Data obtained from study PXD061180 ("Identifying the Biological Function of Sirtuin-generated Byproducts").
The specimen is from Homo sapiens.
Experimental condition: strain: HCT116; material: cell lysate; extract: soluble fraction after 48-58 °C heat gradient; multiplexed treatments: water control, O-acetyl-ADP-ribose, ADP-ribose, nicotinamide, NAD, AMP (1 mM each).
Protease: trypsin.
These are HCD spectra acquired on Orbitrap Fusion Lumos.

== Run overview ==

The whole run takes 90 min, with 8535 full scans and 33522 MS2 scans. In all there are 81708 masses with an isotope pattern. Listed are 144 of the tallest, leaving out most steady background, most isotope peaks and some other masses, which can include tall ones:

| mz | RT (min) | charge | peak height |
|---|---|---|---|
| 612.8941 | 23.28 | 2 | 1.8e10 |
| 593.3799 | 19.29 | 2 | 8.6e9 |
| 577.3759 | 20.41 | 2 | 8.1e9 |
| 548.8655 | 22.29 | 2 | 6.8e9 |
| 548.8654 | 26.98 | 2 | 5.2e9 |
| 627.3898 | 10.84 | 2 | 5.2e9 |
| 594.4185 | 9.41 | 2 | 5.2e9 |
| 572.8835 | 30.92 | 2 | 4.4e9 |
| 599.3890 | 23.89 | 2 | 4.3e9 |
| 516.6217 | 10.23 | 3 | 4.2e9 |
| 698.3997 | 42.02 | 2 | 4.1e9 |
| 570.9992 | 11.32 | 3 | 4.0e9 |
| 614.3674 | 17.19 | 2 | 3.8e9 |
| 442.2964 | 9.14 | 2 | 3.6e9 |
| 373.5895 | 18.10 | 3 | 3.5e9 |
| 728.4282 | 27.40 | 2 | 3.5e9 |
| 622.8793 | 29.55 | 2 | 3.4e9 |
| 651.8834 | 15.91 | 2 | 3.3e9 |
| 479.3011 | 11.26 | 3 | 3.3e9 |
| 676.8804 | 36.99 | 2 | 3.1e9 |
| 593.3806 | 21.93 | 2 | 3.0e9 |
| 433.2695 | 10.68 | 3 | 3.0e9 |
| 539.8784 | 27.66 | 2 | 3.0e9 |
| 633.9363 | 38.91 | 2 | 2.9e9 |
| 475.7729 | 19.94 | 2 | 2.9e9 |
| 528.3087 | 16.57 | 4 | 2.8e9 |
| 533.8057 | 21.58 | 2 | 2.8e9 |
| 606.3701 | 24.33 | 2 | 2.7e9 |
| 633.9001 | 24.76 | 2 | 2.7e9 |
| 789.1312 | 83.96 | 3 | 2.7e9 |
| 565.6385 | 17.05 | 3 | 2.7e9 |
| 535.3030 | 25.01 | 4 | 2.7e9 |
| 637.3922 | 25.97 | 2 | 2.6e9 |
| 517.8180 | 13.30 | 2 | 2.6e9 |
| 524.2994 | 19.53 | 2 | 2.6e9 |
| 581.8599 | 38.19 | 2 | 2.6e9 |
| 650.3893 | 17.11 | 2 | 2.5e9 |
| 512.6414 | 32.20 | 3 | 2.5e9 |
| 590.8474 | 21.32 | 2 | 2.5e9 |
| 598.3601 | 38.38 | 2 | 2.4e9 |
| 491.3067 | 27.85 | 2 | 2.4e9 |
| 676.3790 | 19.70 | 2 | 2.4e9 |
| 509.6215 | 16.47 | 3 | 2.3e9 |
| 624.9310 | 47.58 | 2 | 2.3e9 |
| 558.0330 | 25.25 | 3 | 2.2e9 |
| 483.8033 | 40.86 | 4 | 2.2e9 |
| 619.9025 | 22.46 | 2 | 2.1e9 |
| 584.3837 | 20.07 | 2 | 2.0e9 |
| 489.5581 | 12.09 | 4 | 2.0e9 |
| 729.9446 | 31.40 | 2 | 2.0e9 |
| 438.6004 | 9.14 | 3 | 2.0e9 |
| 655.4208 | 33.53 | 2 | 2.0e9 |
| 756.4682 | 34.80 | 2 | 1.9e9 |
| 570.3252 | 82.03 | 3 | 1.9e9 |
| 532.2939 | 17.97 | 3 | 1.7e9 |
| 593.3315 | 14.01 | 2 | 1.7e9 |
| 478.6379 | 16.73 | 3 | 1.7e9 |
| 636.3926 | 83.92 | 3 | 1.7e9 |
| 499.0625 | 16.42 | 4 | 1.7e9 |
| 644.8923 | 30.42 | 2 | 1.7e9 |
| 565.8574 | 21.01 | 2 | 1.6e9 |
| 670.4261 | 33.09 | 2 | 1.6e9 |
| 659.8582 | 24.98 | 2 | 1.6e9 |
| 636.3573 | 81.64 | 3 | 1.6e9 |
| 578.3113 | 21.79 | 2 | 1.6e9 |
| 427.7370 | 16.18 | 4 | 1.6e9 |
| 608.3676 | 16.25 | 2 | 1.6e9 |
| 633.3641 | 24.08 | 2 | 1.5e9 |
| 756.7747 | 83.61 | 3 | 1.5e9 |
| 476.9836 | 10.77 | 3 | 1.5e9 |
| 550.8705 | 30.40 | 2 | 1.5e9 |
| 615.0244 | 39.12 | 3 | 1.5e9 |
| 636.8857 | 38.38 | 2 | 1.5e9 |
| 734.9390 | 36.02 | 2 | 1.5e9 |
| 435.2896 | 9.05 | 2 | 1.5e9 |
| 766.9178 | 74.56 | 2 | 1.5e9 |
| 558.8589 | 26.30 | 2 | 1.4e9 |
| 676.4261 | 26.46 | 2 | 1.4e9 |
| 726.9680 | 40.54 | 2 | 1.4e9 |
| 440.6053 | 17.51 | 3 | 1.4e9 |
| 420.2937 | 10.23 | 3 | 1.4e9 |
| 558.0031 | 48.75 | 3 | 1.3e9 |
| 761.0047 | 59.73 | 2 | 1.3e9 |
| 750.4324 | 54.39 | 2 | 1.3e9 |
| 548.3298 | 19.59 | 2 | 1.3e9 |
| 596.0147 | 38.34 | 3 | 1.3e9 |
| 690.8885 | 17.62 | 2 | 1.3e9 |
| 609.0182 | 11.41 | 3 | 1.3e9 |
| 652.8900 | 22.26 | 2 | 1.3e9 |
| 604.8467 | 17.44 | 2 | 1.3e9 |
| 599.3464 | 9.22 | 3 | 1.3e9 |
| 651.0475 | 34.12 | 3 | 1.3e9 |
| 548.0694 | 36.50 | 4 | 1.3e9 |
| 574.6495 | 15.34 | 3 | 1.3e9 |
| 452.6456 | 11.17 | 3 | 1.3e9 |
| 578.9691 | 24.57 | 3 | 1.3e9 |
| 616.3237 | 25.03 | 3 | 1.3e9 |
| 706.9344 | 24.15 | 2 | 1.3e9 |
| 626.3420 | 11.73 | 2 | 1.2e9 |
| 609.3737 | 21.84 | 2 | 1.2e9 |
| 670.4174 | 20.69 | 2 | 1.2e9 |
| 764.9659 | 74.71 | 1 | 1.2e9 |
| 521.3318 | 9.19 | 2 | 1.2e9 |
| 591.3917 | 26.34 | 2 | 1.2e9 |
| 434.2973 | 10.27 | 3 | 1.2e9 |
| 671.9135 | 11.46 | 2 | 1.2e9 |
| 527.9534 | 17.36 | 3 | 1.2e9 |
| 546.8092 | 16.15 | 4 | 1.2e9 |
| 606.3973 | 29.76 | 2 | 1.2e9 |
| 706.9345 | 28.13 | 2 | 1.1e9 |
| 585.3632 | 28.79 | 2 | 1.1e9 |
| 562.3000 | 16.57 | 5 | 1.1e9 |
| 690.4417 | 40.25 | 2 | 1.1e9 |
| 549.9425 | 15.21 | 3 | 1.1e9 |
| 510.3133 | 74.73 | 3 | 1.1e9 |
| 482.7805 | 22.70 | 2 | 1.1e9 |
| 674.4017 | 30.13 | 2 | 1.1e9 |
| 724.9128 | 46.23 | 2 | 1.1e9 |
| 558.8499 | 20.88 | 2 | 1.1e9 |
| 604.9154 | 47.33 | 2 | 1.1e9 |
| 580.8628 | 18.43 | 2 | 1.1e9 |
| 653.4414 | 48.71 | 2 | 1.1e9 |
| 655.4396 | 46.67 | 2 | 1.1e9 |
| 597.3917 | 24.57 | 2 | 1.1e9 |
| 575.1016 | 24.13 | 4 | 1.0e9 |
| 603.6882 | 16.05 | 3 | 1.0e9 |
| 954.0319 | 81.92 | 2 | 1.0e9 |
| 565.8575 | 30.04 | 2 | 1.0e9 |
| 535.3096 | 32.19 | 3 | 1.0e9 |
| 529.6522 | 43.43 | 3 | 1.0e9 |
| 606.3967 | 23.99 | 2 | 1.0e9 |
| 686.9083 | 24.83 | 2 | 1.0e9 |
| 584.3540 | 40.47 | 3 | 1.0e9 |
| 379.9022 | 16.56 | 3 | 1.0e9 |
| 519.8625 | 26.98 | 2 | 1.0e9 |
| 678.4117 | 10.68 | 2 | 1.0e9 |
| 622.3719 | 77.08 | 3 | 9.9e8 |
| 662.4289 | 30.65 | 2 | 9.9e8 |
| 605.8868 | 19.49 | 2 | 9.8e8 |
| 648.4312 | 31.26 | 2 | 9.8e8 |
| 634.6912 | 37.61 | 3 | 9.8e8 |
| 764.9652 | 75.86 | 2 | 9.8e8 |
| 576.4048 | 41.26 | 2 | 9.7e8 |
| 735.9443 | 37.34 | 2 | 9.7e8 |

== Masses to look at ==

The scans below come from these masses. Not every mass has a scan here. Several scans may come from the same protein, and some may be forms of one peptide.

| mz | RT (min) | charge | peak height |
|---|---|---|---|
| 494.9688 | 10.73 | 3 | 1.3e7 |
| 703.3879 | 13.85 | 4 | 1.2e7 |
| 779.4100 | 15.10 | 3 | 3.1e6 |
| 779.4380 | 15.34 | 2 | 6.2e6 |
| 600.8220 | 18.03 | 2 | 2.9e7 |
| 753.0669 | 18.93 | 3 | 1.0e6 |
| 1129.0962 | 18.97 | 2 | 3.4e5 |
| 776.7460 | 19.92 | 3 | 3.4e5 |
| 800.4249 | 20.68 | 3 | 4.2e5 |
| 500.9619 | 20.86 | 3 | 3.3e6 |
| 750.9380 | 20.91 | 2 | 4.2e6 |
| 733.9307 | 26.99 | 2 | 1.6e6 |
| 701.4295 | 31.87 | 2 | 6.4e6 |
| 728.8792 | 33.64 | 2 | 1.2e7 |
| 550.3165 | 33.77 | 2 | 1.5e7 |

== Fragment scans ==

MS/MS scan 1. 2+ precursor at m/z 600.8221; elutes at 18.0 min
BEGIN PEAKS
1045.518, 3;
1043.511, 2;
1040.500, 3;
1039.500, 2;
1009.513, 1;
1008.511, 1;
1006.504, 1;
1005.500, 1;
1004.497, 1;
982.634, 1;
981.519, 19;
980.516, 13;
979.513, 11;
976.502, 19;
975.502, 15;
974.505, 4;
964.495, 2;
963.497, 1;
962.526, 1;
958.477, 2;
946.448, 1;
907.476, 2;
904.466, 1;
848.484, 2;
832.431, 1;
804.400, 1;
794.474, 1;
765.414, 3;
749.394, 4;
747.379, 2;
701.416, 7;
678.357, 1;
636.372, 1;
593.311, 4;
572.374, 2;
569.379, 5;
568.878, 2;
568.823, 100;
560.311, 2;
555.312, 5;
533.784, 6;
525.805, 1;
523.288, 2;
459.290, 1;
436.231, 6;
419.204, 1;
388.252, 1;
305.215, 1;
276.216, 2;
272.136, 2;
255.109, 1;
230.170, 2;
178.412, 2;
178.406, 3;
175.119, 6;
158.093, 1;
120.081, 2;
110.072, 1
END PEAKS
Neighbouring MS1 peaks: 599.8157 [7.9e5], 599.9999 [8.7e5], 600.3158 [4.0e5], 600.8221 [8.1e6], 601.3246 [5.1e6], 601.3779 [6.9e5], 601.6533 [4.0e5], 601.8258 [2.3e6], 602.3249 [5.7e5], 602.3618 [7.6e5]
Peak annotations: y1 +R (175.119), y3 +FN (436.231), y5 +LE (678.357), y6 +A (749.394), b2 +[TMTpro]-M[Oxidation]A (523.288), b3 +L (636.372), b4 +E (765.414), y1-NH3 (158.093), y2-NH3 (272.136), y3-NH3 (419.204), b2-CH4SO (459.290), b3-CH4SO (572.374), b4-CH4SO (701.416), b5-CH4SO (848.484), b6-CH4SO (962.526), b6-H2O (1008.511), parent-CH4SO 2+ (568.823), immonium F (120.081), intact tag (305.215), b6-H2O iso1 (1009.513)
First choice: [TMTpro]-M[Oxidation]ALEFNR (0.90)

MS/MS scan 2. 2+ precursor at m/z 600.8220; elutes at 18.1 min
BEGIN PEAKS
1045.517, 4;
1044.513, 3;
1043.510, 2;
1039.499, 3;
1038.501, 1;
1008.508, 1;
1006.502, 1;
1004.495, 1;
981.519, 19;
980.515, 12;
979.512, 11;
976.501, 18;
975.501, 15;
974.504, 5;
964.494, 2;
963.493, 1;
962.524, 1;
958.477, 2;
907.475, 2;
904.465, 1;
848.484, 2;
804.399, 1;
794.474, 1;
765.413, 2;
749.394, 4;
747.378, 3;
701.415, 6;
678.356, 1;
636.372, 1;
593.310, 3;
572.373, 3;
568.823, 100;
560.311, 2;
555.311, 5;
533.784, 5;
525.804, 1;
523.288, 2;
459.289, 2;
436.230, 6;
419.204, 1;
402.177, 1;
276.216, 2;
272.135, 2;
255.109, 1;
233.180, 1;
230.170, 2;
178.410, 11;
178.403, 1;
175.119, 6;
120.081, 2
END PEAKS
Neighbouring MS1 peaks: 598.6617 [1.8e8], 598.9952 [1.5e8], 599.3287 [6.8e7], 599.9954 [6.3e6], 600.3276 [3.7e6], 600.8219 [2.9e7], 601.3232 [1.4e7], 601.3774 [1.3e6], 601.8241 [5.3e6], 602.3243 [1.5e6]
The same precursor as scan 1 and at about the same time. Recurring here: that scan's b2, b3, b4, y1, y3, y5 and y6.
Peak annotations: y1 +R (175.119), y3 +FN (436.230), y5 +LE (678.356), y6 +A (749.394), b2 +[TMTpro]-M[Oxidation]A (523.288), b3 +L (636.372), b4 +E (765.413), y2-NH3 (272.135), y3-NH3 (419.204), b2-CH4SO (459.289), b3-CH4SO (572.373), b4-CH4SO (701.415), b5-CH4SO (848.484), b6-CH4SO (962.524), b6-H2O (1008.508), parent-CH4SO 2+ (568.823), immonium F (120.081)
First choice: [TMTpro]-M[Oxidation]ALEFNR (0.90)

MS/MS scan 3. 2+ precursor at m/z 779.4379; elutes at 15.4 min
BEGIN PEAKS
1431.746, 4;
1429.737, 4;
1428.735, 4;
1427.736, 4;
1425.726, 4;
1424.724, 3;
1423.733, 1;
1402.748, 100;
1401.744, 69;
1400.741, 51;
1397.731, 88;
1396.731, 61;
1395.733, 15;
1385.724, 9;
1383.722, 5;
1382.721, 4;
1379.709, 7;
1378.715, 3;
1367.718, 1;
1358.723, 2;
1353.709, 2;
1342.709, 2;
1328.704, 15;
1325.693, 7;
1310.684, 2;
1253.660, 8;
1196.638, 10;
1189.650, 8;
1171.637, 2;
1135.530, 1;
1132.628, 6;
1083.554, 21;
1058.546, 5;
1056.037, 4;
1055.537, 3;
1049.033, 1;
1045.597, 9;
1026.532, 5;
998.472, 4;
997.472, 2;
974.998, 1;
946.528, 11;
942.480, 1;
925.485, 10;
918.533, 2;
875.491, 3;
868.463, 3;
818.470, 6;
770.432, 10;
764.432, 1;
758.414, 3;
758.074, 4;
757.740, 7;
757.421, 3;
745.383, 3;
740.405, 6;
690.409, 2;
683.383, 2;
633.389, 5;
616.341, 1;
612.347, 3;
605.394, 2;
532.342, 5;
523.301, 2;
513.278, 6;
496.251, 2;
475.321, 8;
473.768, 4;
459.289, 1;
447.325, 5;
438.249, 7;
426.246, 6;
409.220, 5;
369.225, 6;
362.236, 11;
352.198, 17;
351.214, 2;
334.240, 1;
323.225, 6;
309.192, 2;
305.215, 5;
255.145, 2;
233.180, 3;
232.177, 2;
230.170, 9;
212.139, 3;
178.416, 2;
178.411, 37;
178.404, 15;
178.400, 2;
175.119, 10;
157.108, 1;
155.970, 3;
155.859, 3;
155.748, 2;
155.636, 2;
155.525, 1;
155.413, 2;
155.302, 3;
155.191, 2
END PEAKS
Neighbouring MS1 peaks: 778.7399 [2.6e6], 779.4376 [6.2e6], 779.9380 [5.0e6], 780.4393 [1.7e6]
Peak annotations: y1 +R (175.119), y3 +PP (369.225), y4 +G (426.246), y5 +S (513.278), y6 +V (612.347), y7 +A (683.383), y8 +G (740.405), y9 +Q (868.463), y10 +G (925.485), y11 +T (1026.532), y12 +G (1083.554), y13 +L (1196.638), b1 +[TMTpro]-G (362.236), b2 +L (475.321), b3 +G (532.342), b4 +T (633.389), b5 +G (690.409), b6 +Q (818.470), b7 +G (875.491), b8 +A (946.528), b9 +V (1045.597), b10 +S (1132.628), b11 +G (1189.650), y1-H2O (157.108), y2-NH3 (255.145), y3-H2O (351.214), y3-NH3 (352.198), y4-NH3 (409.220), y5-NH3 (496.251), b11-H2O (1171.637), a1 (334.240), a2 (447.325), a4 (605.394), a8 (918.533), parent-H2O 2+ (770.432), intact tag (305.215)
First choice: [TMTpro]-GLGTGQGAVSGPPR (0.99)

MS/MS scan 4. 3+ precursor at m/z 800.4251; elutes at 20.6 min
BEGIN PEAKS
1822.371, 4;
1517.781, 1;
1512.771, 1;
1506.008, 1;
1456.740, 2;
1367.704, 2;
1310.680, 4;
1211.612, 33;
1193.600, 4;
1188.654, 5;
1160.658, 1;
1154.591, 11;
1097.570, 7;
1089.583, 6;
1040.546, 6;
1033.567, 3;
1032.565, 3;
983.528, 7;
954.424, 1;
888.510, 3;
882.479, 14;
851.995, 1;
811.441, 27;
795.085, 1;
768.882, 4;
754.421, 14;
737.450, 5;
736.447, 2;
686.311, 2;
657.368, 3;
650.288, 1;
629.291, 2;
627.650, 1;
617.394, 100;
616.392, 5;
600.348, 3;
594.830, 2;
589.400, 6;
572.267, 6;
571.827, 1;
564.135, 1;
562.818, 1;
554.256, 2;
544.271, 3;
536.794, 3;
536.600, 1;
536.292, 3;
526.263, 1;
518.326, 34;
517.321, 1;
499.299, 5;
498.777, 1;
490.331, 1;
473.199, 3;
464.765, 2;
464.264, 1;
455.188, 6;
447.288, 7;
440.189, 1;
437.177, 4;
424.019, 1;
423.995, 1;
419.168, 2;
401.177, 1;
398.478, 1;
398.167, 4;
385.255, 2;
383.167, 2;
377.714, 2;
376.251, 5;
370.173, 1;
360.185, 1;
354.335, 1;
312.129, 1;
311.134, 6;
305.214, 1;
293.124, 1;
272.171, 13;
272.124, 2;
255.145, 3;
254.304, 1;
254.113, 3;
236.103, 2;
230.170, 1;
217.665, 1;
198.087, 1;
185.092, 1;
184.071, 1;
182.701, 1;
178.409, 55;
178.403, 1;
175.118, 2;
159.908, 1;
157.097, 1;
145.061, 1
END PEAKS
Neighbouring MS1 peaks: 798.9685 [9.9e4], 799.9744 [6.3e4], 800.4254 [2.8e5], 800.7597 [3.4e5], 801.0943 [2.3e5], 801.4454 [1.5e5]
Peak annotations: y1 +R (175.118), y2 +P (272.171), y3 +L (385.255), y5 +GG (499.299), y6 +T (600.348), y7 +G (657.368), y8 +P (754.421), y8 2+ (377.714), y9 +G (811.441), y10 +A (882.479), y11 +T (983.528), y12 +G (1040.546), y13 +G (1097.570), y14 +G (1154.591), y15 +G (1211.612), y16 +V (1310.680), y17 +G (1367.704), b1 +[TMTpro]-A (376.251), b2 +A (447.288), b3 +A (518.326), b4 +V (617.394), b7 +PSS (888.510), b9 +GS (1032.565), b10 +G (1089.583), b11 +V (1188.654), b16 (1517.781), y2-NH3 (255.145), y15-H2O (1193.600), a3 (490.331), a4 (589.400), a11 (1160.658), internal SG (145.061), internal GV (157.097), internal PS (185.092), internal PSS-H2O (254.113), internal PSS (272.124), internal PGTGG (370.173), internal PSSGSG (473.199), intact tag (305.214), b9 iso1 (1033.567)
First choice: [TMTpro]-AAAVPSSGSGVGGGGTAGPGTGGLPR (0.99)

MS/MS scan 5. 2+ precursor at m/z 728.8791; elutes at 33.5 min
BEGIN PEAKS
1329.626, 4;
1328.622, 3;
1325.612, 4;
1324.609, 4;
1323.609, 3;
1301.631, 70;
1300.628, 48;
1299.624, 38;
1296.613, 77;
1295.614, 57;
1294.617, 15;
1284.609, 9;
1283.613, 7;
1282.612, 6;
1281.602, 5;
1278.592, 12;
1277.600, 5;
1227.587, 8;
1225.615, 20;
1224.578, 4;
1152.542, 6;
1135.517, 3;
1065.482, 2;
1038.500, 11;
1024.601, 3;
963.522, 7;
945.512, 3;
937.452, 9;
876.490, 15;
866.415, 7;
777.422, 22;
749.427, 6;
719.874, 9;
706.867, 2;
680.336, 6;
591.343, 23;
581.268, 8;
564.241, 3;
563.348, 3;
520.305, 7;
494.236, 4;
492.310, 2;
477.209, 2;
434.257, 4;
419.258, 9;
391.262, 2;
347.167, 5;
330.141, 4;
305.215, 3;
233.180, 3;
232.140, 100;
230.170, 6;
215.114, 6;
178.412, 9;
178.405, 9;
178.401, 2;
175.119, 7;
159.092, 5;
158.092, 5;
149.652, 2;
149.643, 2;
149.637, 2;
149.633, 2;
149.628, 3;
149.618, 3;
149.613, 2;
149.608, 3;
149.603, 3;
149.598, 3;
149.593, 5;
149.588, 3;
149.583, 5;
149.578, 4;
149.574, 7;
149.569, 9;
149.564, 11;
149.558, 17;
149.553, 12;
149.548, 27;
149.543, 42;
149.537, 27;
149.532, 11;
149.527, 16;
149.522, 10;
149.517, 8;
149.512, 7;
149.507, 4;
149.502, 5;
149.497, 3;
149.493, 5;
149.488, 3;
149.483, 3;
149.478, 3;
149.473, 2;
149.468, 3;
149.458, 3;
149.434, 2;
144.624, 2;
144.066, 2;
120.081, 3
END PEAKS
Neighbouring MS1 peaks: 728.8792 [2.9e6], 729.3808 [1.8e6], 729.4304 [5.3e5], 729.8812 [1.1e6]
Peak annotations: y1 +R (175.119), y2 +G (232.140), y3 +D (347.167), y4 +F (494.236), y5 +S (581.268), y6 +V (680.336), y7 +W (866.415), y8 +A (937.452), y9 +T (1038.500), b1 +[TMTpro]-N (419.258), b2 +T (520.305), b3 +A (591.343), b4 +W (777.422), b5 +V (876.490), b6 +S (963.522), b8 +FD (1225.615), y1-NH3 (158.092), y2-NH3 (215.114), y3-NH3 (330.141), y4-NH3 (477.209), y5-NH3 (564.241), b6-H2O (945.512), a1 (391.262), a2 (492.310), a3 (563.348), a4 (749.427), parent-H2O 2+ (719.874), immonium F (120.081), immonium W (159.092), intact tag (305.215)
First choice: [TMTpro]-NTAWVSFDGR (0.99)

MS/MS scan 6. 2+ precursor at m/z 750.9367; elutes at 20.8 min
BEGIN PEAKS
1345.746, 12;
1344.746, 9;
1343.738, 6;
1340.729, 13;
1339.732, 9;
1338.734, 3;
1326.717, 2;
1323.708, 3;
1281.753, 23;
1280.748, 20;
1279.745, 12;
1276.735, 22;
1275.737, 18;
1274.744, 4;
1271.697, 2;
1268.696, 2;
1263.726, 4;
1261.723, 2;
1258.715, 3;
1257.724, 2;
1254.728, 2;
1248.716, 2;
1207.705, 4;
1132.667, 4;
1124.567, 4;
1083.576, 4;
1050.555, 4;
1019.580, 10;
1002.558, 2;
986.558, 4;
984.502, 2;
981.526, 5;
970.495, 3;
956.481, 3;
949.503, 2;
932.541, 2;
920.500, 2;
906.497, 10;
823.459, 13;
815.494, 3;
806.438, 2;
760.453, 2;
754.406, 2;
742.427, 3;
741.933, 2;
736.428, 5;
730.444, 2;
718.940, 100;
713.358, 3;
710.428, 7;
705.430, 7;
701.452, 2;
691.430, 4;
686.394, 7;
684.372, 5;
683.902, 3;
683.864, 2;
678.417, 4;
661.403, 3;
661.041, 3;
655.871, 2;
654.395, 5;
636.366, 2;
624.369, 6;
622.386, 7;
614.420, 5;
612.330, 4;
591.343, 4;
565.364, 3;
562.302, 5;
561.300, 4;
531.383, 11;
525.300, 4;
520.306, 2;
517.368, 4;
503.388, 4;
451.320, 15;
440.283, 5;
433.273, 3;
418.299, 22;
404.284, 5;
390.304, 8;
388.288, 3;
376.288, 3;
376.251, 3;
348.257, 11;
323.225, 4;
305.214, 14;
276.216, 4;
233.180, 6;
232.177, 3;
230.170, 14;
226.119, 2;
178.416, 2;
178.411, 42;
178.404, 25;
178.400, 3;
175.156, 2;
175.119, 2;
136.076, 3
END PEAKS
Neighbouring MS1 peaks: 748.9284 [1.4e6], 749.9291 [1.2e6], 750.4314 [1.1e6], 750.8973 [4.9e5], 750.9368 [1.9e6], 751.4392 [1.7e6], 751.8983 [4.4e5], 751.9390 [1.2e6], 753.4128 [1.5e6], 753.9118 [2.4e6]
Peak annotations: y1 +K[TMTpro] (451.320), y2 +N (565.364), y3 +G (622.386), y4 +N (736.428), y5 +S (823.459), y6 +M[Oxidation] (970.495), y7 +L (1083.576), b1 +[TMTpro]-L (418.299), b2 +L (531.383), b3 +M[Oxidation] (678.417), b7 (1050.555), y5-NH3 (806.438), y6-CH4SO (906.497), y7-CH4SO (1019.580), b3-CH4SO (614.420), b4-CH4SO (701.452), b5-CH4SO (815.494), b7-CH4SO (986.558), a1 (390.304), a2 (503.388), parent-CH4SO 2+ (718.940), parent-H2O 2+ (741.933), parent-NH3 2+ (742.427), intact tag (305.214)
First choice: [TMTpro]-LLM[Oxidation]SNGNK[TMTpro] (0.99)

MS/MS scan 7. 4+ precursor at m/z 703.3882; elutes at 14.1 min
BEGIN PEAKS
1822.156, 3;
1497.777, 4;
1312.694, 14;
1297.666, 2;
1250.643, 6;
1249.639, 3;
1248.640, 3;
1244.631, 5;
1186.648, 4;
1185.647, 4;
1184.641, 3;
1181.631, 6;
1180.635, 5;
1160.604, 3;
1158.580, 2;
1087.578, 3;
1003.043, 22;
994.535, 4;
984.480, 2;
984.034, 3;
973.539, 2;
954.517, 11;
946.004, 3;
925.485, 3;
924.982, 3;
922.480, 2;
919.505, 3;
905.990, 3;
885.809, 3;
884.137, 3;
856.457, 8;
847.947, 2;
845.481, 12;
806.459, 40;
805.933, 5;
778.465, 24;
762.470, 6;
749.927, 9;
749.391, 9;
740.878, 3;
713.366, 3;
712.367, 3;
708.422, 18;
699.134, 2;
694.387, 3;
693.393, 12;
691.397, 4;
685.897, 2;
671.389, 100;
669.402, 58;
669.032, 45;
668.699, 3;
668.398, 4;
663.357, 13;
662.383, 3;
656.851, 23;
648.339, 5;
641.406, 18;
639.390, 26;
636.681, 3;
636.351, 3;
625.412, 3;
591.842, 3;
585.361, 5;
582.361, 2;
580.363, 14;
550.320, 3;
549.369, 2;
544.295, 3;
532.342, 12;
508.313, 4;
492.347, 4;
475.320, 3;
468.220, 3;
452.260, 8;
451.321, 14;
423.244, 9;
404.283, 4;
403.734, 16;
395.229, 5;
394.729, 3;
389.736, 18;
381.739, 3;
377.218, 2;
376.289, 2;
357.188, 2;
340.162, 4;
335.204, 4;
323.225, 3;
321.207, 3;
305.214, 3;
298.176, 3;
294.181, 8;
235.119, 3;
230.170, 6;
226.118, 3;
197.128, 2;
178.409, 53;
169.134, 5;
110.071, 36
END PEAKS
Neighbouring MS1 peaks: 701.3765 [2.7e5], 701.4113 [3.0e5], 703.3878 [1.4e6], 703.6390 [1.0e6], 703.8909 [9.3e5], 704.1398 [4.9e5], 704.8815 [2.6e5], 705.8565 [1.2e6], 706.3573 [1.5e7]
Peak annotations: y1 +K[TMTpro] (451.321), y2 +E (580.363), y3 +Q (708.422), y4 +H (845.481), y4 2+ (423.244), y5 +Q (973.539), y6 +N (1087.578), y6 2+ (544.295), y8 +PQ (1312.694), y8 2+ (656.851), y10 +GQ (1497.777), y10 2+ (749.391), y11 2+ +I (805.933), y12 2+ +T (856.457), y13 2+ +V (905.990), y14 2+ +P (954.517), y14 3+ (636.681), y15 2+ +P (1003.043), y15 3+ (669.032), b2 +[TMTpro]-GL (475.320), b3 +G (532.342), b4 +H (669.402), b4 2+ (335.204), b5 +H (806.459), b5 2+ (403.734), b6 2+ +P (452.260), b8 2+ +PV (550.320), b11 2+ +TIG (685.897), b12 2+ +Q (749.927), b15 2+ +PQN (919.505), y3-NH3 (691.397), y8-NH3 2+ (648.339), y9-NH3 2+ (712.367), y10-NH3 2+ (740.878), y12-NH3 2+ (847.947), y14-NH3 2+ (946.004), y15-NH3 2+ (994.535), b5-H2O 2+ (394.729), b9-H2O 2+ (591.842), a4 (641.406), a5 (778.465), parent-NH3 4+ (699.134), internal PV-CO (169.134), internal PV (197.128), internal QP (226.118), internal HP (235.119), internal PPV (294.181), internal PVT (298.176), internal PQN (340.162), internal PPVT (395.229), internal QPQN (468.220), internal PPVTI (508.313), immonium H (110.071), intact tag (305.214)
First choice: [TMTpro]-GLGHHPPVTIGQPQNQHQEK[TMTpro] (0.99)

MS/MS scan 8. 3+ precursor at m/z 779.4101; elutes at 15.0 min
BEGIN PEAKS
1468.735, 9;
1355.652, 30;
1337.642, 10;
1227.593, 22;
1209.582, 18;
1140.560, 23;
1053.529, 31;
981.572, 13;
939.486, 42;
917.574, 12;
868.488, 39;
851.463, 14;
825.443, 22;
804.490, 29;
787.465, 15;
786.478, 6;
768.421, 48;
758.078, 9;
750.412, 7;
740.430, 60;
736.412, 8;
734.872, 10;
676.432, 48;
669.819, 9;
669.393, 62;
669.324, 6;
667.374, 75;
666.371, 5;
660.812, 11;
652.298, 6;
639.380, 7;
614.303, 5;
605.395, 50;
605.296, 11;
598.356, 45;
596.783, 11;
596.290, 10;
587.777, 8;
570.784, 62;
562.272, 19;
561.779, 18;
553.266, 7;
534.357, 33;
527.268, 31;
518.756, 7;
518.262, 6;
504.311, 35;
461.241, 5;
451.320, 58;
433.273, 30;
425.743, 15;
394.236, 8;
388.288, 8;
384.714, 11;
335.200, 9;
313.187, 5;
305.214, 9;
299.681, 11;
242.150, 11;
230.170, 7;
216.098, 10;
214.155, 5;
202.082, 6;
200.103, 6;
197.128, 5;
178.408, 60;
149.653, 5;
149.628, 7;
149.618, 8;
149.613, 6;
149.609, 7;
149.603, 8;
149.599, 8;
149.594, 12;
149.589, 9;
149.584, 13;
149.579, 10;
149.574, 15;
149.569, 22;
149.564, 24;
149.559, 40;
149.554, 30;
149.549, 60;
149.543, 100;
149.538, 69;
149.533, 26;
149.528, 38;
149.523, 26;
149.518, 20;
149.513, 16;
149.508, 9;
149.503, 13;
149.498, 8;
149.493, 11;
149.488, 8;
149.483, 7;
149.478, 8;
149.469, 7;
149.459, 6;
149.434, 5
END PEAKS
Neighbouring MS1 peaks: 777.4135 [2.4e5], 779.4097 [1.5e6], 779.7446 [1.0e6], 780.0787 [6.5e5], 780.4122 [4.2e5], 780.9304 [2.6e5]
Peak annotations: y1 +K[TMTpro] (451.320), y2 +M[Oxidation] (598.356), y2 2+ (299.681), y3 +A (669.393), y3 2+ (335.200), y4 +A (740.430), y5 +Q (868.488), y6 +I (981.572), b1 +[TMTpro]-Q (433.273), b2 +A (504.311), b3 +Y (667.374), b4 +T (768.421), b5 +G (825.443), b6 +N (939.486), b7 +N (1053.529), b8 +S (1140.560), b9 +S (1227.593), b10 +Q (1355.652), b11 +I (1468.735), y2-CH4SO (534.357), y3-CH4SO (605.395), y4-CH4SO (676.432), y5-CH4SO (804.490), y5-NH3 (851.463), y6-CH4SO (917.574), b4-H2O (750.412), b9-H2O (1209.582), b10-H2O (1337.642), a3 (639.380), parent-CH4SO 3+ (758.078), internal IQA (313.187), intact tag (305.214)
First choice: [TMTpro]-QAYTGNNSSQIQAAM[Oxidation]K[TMTpro] (0.99)

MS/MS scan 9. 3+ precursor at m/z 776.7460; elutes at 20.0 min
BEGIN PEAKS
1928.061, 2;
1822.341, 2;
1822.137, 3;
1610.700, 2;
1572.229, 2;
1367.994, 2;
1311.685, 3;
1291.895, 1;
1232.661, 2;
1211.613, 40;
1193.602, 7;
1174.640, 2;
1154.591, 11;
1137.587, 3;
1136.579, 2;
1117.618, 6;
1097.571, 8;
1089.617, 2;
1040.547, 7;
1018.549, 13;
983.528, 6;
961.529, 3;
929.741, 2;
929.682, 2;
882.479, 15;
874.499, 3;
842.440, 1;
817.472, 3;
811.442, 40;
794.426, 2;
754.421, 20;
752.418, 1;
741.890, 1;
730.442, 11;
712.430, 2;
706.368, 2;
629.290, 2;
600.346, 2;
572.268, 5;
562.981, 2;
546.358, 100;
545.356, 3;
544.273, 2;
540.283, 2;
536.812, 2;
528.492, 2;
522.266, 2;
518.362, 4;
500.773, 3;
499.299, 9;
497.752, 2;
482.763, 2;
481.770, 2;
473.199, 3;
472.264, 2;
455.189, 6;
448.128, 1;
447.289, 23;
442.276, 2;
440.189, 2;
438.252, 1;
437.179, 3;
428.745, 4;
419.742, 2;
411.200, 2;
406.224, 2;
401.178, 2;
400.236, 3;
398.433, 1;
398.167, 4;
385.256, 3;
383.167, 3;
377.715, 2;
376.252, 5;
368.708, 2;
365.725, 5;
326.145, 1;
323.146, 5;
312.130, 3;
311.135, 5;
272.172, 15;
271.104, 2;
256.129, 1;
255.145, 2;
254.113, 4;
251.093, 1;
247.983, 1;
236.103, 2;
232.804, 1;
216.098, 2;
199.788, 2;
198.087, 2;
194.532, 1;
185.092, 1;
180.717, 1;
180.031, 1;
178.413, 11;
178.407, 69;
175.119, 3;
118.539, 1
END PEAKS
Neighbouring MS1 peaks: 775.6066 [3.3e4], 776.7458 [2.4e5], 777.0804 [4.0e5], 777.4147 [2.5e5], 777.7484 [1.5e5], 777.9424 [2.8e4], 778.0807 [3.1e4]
Compared with scan 4, the neutral mass is about 71.04 Da lighter. Recurring here: that scan's y8 2+, y9, y10, y11, y12, y13, y14 and y15. Shifted by that mass: that scan's b4 to 546.358 (b3 here), b7 to 817.472 (b6 here), b9 to 961.529 (b8 here), b10 to 1018.549 (b9 here), b11 to 1117.618 (b10 here).
Peak annotations: y1 +R (175.119), y2 +P (272.172), y3 +L (385.256), y4 +G (442.276), y5 +G (499.299), y6 +T (600.346), y8 +PG (754.421), y8 2+ (377.715), y9 +G (811.442), y9 2+ (406.224), y10 +A (882.479), y11 +T (983.528), y12 +G (1040.547), y13 +G (1097.571), y14 +G (1154.591), y15 +G (1211.613), b1 +[TMTpro]-A (376.252), b2 +A (447.289), b3 +V (546.358), b5 +PS (730.442), b6 +S (817.472), b7 +G (874.499), b8 +S (961.529), b9 +G (1018.549), b10 +V (1117.618), b11 +G (1174.640), y2-NH3 (255.145), y8-H2O 2+ (368.708), y13-H2O 2+ (540.283), y14-H2O (1136.579), y15-H2O (1193.602), b5-H2O (712.430), a3 (518.362), a10 (1089.617), internal PS (185.092), internal GGT-H2O (198.087), internal GGT (216.098), internal PGT (256.129), internal PSSGSG (473.199)
First choice: [TMTpro]-AAVPSSGSGVGGGGTAGPGTGGLPR (0.99)

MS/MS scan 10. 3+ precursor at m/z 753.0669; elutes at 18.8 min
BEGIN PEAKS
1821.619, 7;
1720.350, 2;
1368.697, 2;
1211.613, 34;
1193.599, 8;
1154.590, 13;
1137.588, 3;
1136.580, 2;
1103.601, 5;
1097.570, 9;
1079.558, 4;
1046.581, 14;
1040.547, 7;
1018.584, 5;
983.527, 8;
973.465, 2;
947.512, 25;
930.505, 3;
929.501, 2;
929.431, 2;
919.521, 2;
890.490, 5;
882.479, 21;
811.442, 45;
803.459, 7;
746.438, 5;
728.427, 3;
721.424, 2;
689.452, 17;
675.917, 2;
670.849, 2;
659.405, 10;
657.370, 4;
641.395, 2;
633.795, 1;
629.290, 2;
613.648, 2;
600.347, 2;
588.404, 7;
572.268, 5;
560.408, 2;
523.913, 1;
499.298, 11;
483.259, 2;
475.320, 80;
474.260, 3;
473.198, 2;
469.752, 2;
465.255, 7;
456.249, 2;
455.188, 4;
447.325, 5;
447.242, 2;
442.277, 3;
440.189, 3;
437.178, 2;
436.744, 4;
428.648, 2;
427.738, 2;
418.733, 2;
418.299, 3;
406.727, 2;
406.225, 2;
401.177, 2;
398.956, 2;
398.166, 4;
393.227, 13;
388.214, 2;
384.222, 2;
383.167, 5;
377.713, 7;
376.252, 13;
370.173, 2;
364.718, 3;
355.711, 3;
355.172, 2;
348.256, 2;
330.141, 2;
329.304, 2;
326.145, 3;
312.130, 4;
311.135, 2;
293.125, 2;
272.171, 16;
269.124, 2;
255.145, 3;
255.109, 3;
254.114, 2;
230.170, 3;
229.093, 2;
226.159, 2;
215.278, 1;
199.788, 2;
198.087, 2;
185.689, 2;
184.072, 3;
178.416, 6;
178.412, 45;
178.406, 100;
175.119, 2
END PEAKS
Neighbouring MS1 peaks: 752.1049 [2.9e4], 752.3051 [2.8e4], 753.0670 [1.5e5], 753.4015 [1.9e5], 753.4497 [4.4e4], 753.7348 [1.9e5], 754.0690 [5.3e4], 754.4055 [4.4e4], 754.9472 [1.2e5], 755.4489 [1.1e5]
Relative to scan 9, this peptide measures about 71.04 Da lighter. Recurring here: scan 9's y9, y9 2+, y10, y11, y12, y13, y14 and y15. Moved by the same mass: that scan's b3 to 475.320 (b2 here), b5 to 659.405 (b4 here), b6 to 746.438 (b5 here), b7 to 803.459 (b6 here), b8 to 890.490 (b7 here).
Peak annotations: y1 +R (175.119), y2 +P (272.171), y4 +GL (442.277), y5 +G (499.298), y6 +T (600.347), y7 +G (657.370), y8 2+ +P (377.713), y9 +G (811.442), y9 2+ (406.225), y10 +A (882.479), y11 +T (983.527), y12 +G (1040.547), y13 +G (1097.570), y14 +G (1154.590), y15 +G (1211.613), b1 +[TMTpro]-A (376.252), b2 +V (475.320), b4 +PS (659.405), b5 +S (746.438), b6 +G (803.459), b7 +S (890.490), b8 +G (947.512), b9 +V (1046.581), b10 +G (1103.601), y2-NH3 (255.145), y11-H2O 2+ (483.259), y13-H2O (1079.558), y14-H2O (1136.580), y15-H2O (1193.599), b4-H2O (641.395), b5-H2O (728.427), b8-H2O (929.501), a1 (348.256), a2 (447.325), a8 (919.521), a9 (1018.584), internal GGGG (229.093), internal PGTGG (370.173), internal PSSGSG (473.198), y14-H2O iso1 (1137.588)
First choice: [TMTpro]-AVPSSGSGVGGGGTAGPGTGGLPR (0.99)

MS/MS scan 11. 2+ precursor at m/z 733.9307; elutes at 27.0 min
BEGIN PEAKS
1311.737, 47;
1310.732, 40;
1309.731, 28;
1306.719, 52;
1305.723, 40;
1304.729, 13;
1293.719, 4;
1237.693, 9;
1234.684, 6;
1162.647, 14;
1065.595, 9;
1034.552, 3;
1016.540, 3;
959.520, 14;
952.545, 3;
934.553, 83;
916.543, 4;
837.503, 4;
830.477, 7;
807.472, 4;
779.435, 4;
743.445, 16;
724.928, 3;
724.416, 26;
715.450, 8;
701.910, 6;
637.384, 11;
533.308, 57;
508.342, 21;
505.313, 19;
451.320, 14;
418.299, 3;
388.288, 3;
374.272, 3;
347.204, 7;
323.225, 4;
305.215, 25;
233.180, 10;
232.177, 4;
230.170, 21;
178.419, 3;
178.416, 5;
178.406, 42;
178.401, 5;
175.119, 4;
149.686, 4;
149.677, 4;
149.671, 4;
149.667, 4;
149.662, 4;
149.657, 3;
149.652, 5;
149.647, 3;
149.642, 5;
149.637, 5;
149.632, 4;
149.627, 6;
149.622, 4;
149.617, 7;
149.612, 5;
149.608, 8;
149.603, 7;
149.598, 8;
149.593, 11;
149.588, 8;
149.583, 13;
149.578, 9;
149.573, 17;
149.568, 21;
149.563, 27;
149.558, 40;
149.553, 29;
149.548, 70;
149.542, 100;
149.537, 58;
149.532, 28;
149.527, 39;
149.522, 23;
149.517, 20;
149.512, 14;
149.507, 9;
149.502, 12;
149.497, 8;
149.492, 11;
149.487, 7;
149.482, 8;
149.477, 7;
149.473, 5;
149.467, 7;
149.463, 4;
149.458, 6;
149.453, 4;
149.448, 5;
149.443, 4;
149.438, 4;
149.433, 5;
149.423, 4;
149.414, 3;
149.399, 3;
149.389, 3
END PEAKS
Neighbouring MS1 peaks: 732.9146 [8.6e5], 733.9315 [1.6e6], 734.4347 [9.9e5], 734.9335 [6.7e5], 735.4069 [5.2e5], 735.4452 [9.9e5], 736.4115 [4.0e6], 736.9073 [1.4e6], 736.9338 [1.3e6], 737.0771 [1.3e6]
Peak annotations: y1 +K[TMTpro] (451.320), y2 +G (508.342), y3 +E (637.384), y4 +S (724.416), y5 +L (837.503), y6 +P (934.553), y7 +M (1065.595), b2 +[TMTpro]-PM (533.308), b4 +PL (743.445), b5 +S (830.477), b6 +E (959.520), b7 +G (1016.540), y6-H2O (916.543), a1 (374.272), a2 (505.313), a4 (715.450), parent-H2O 2+ (724.928), intact tag (305.215)
First choice: [TMTpro]-PMPLSEGK[TMTpro] (0.99)

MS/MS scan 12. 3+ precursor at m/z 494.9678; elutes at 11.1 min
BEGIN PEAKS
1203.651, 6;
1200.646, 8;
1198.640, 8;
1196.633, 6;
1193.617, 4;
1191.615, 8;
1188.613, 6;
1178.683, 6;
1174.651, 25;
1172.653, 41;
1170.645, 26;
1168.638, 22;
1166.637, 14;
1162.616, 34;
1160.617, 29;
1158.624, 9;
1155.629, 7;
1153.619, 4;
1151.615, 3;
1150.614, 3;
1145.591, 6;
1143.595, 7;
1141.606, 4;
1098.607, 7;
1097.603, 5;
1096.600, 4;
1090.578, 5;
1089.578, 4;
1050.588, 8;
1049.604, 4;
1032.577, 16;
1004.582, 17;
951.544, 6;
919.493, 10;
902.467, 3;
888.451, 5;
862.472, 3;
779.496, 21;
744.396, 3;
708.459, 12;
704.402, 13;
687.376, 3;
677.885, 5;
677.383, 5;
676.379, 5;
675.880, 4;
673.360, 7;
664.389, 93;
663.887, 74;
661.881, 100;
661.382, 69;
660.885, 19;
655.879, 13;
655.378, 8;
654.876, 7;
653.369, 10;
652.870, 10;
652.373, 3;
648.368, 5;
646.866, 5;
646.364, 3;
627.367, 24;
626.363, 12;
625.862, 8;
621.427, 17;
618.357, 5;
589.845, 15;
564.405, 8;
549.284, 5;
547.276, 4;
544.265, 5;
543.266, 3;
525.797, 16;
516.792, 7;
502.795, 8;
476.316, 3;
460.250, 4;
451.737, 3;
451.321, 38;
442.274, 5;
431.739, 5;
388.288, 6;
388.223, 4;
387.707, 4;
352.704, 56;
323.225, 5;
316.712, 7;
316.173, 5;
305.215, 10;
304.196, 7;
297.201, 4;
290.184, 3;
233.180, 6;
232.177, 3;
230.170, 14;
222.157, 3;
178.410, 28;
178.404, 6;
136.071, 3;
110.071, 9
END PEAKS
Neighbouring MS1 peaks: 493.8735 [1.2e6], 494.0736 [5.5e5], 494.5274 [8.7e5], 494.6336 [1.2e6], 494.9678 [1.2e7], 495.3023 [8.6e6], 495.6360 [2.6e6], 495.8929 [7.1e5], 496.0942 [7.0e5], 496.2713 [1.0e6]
Peak annotations: y1 +K[TMTpro] (451.321), y2 +L (564.405), y3 +G (621.427), y4 +S (708.459), y5 +A (779.496), y7 +GD (951.544), b4 (704.402), b4 2+ (352.704), b5 2+ +A (388.223), b6 +S (862.472), b6 2+ (431.739), b7 +G (919.493), b7 2+ (460.250), b8 +L (1032.577), b8 2+ (516.792), b4-NH3 (687.376), b7-NH3 (902.467), b7-NH3 2+ (451.737), a8 (1004.582), intact tag (305.215)
First choice: [TMTpro]-GR[Methyl]GDASGLK[TMTpro] (0.85)

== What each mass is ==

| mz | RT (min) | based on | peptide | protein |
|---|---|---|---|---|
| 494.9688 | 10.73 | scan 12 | [TMTpro]-GR[Methyl]GDASGLK[TMTpro] | TOMM70 |
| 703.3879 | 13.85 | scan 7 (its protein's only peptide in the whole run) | [TMTpro]-GLGHHPPVTIGQPQNQHQEK[TMTpro] | HELZ (rests on one peptide) |
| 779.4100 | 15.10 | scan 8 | [TMTpro]-QAYTGNNSSQIQAAM[Oxidation]K[TMTpro] | TOMM70 |
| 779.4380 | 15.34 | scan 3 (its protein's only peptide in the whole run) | [TMTpro]-GLGTGQGAVSGPPR | MEN1 (rests on one peptide) |
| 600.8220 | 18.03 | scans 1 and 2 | [TMTpro]-M[Oxidation]ALEFNR | TNIP1 |
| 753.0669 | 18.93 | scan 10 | [TMTpro]-AVPSSGSGVGGGGTAGPGTGGLPR | TOMM70 |
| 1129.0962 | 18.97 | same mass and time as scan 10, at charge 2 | [TMTpro]-AVPSSGSGVGGGGTAGPGTGGLPR | TOMM70 |
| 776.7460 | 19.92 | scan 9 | [TMTpro]-AAVPSSGSGVGGGGTAGPGTGGLPR | TOMM70 |
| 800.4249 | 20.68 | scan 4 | [TMTpro]-AAAVPSSGSGVGGGGTAGPGTGGLPR | TOMM70 |
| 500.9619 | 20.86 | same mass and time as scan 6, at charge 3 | [TMTpro]-LLM[Oxidation]SNGNK[TMTpro] | TNIP1 |
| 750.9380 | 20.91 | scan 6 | [TMTpro]-LLM[Oxidation]SNGNK[TMTpro] | TNIP1 |
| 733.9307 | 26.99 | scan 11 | [TMTpro]-PMPLSEGK[TMTpro] | BCL2L13 |
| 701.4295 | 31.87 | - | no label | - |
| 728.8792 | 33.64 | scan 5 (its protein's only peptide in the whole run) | [TMTpro]-NTAWVSFDGR | NADK (rests on one peptide) |
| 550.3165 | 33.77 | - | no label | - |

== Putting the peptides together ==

- Scans 1, 2 and 6: 2 peptides of TNFAIP3-interacting protein 1 (TNIP1, Q15025). These scans cover residues 187-193 and 250-257 of its 636 residues.
- Scans 4, 8, 9, 10 and 12: 5 peptides of Mitochondrial import receptor subunit TOM70 (TOMM70, O94826). These scans cover residues 13-38, 70-78 and 448-463 of its 608 residues.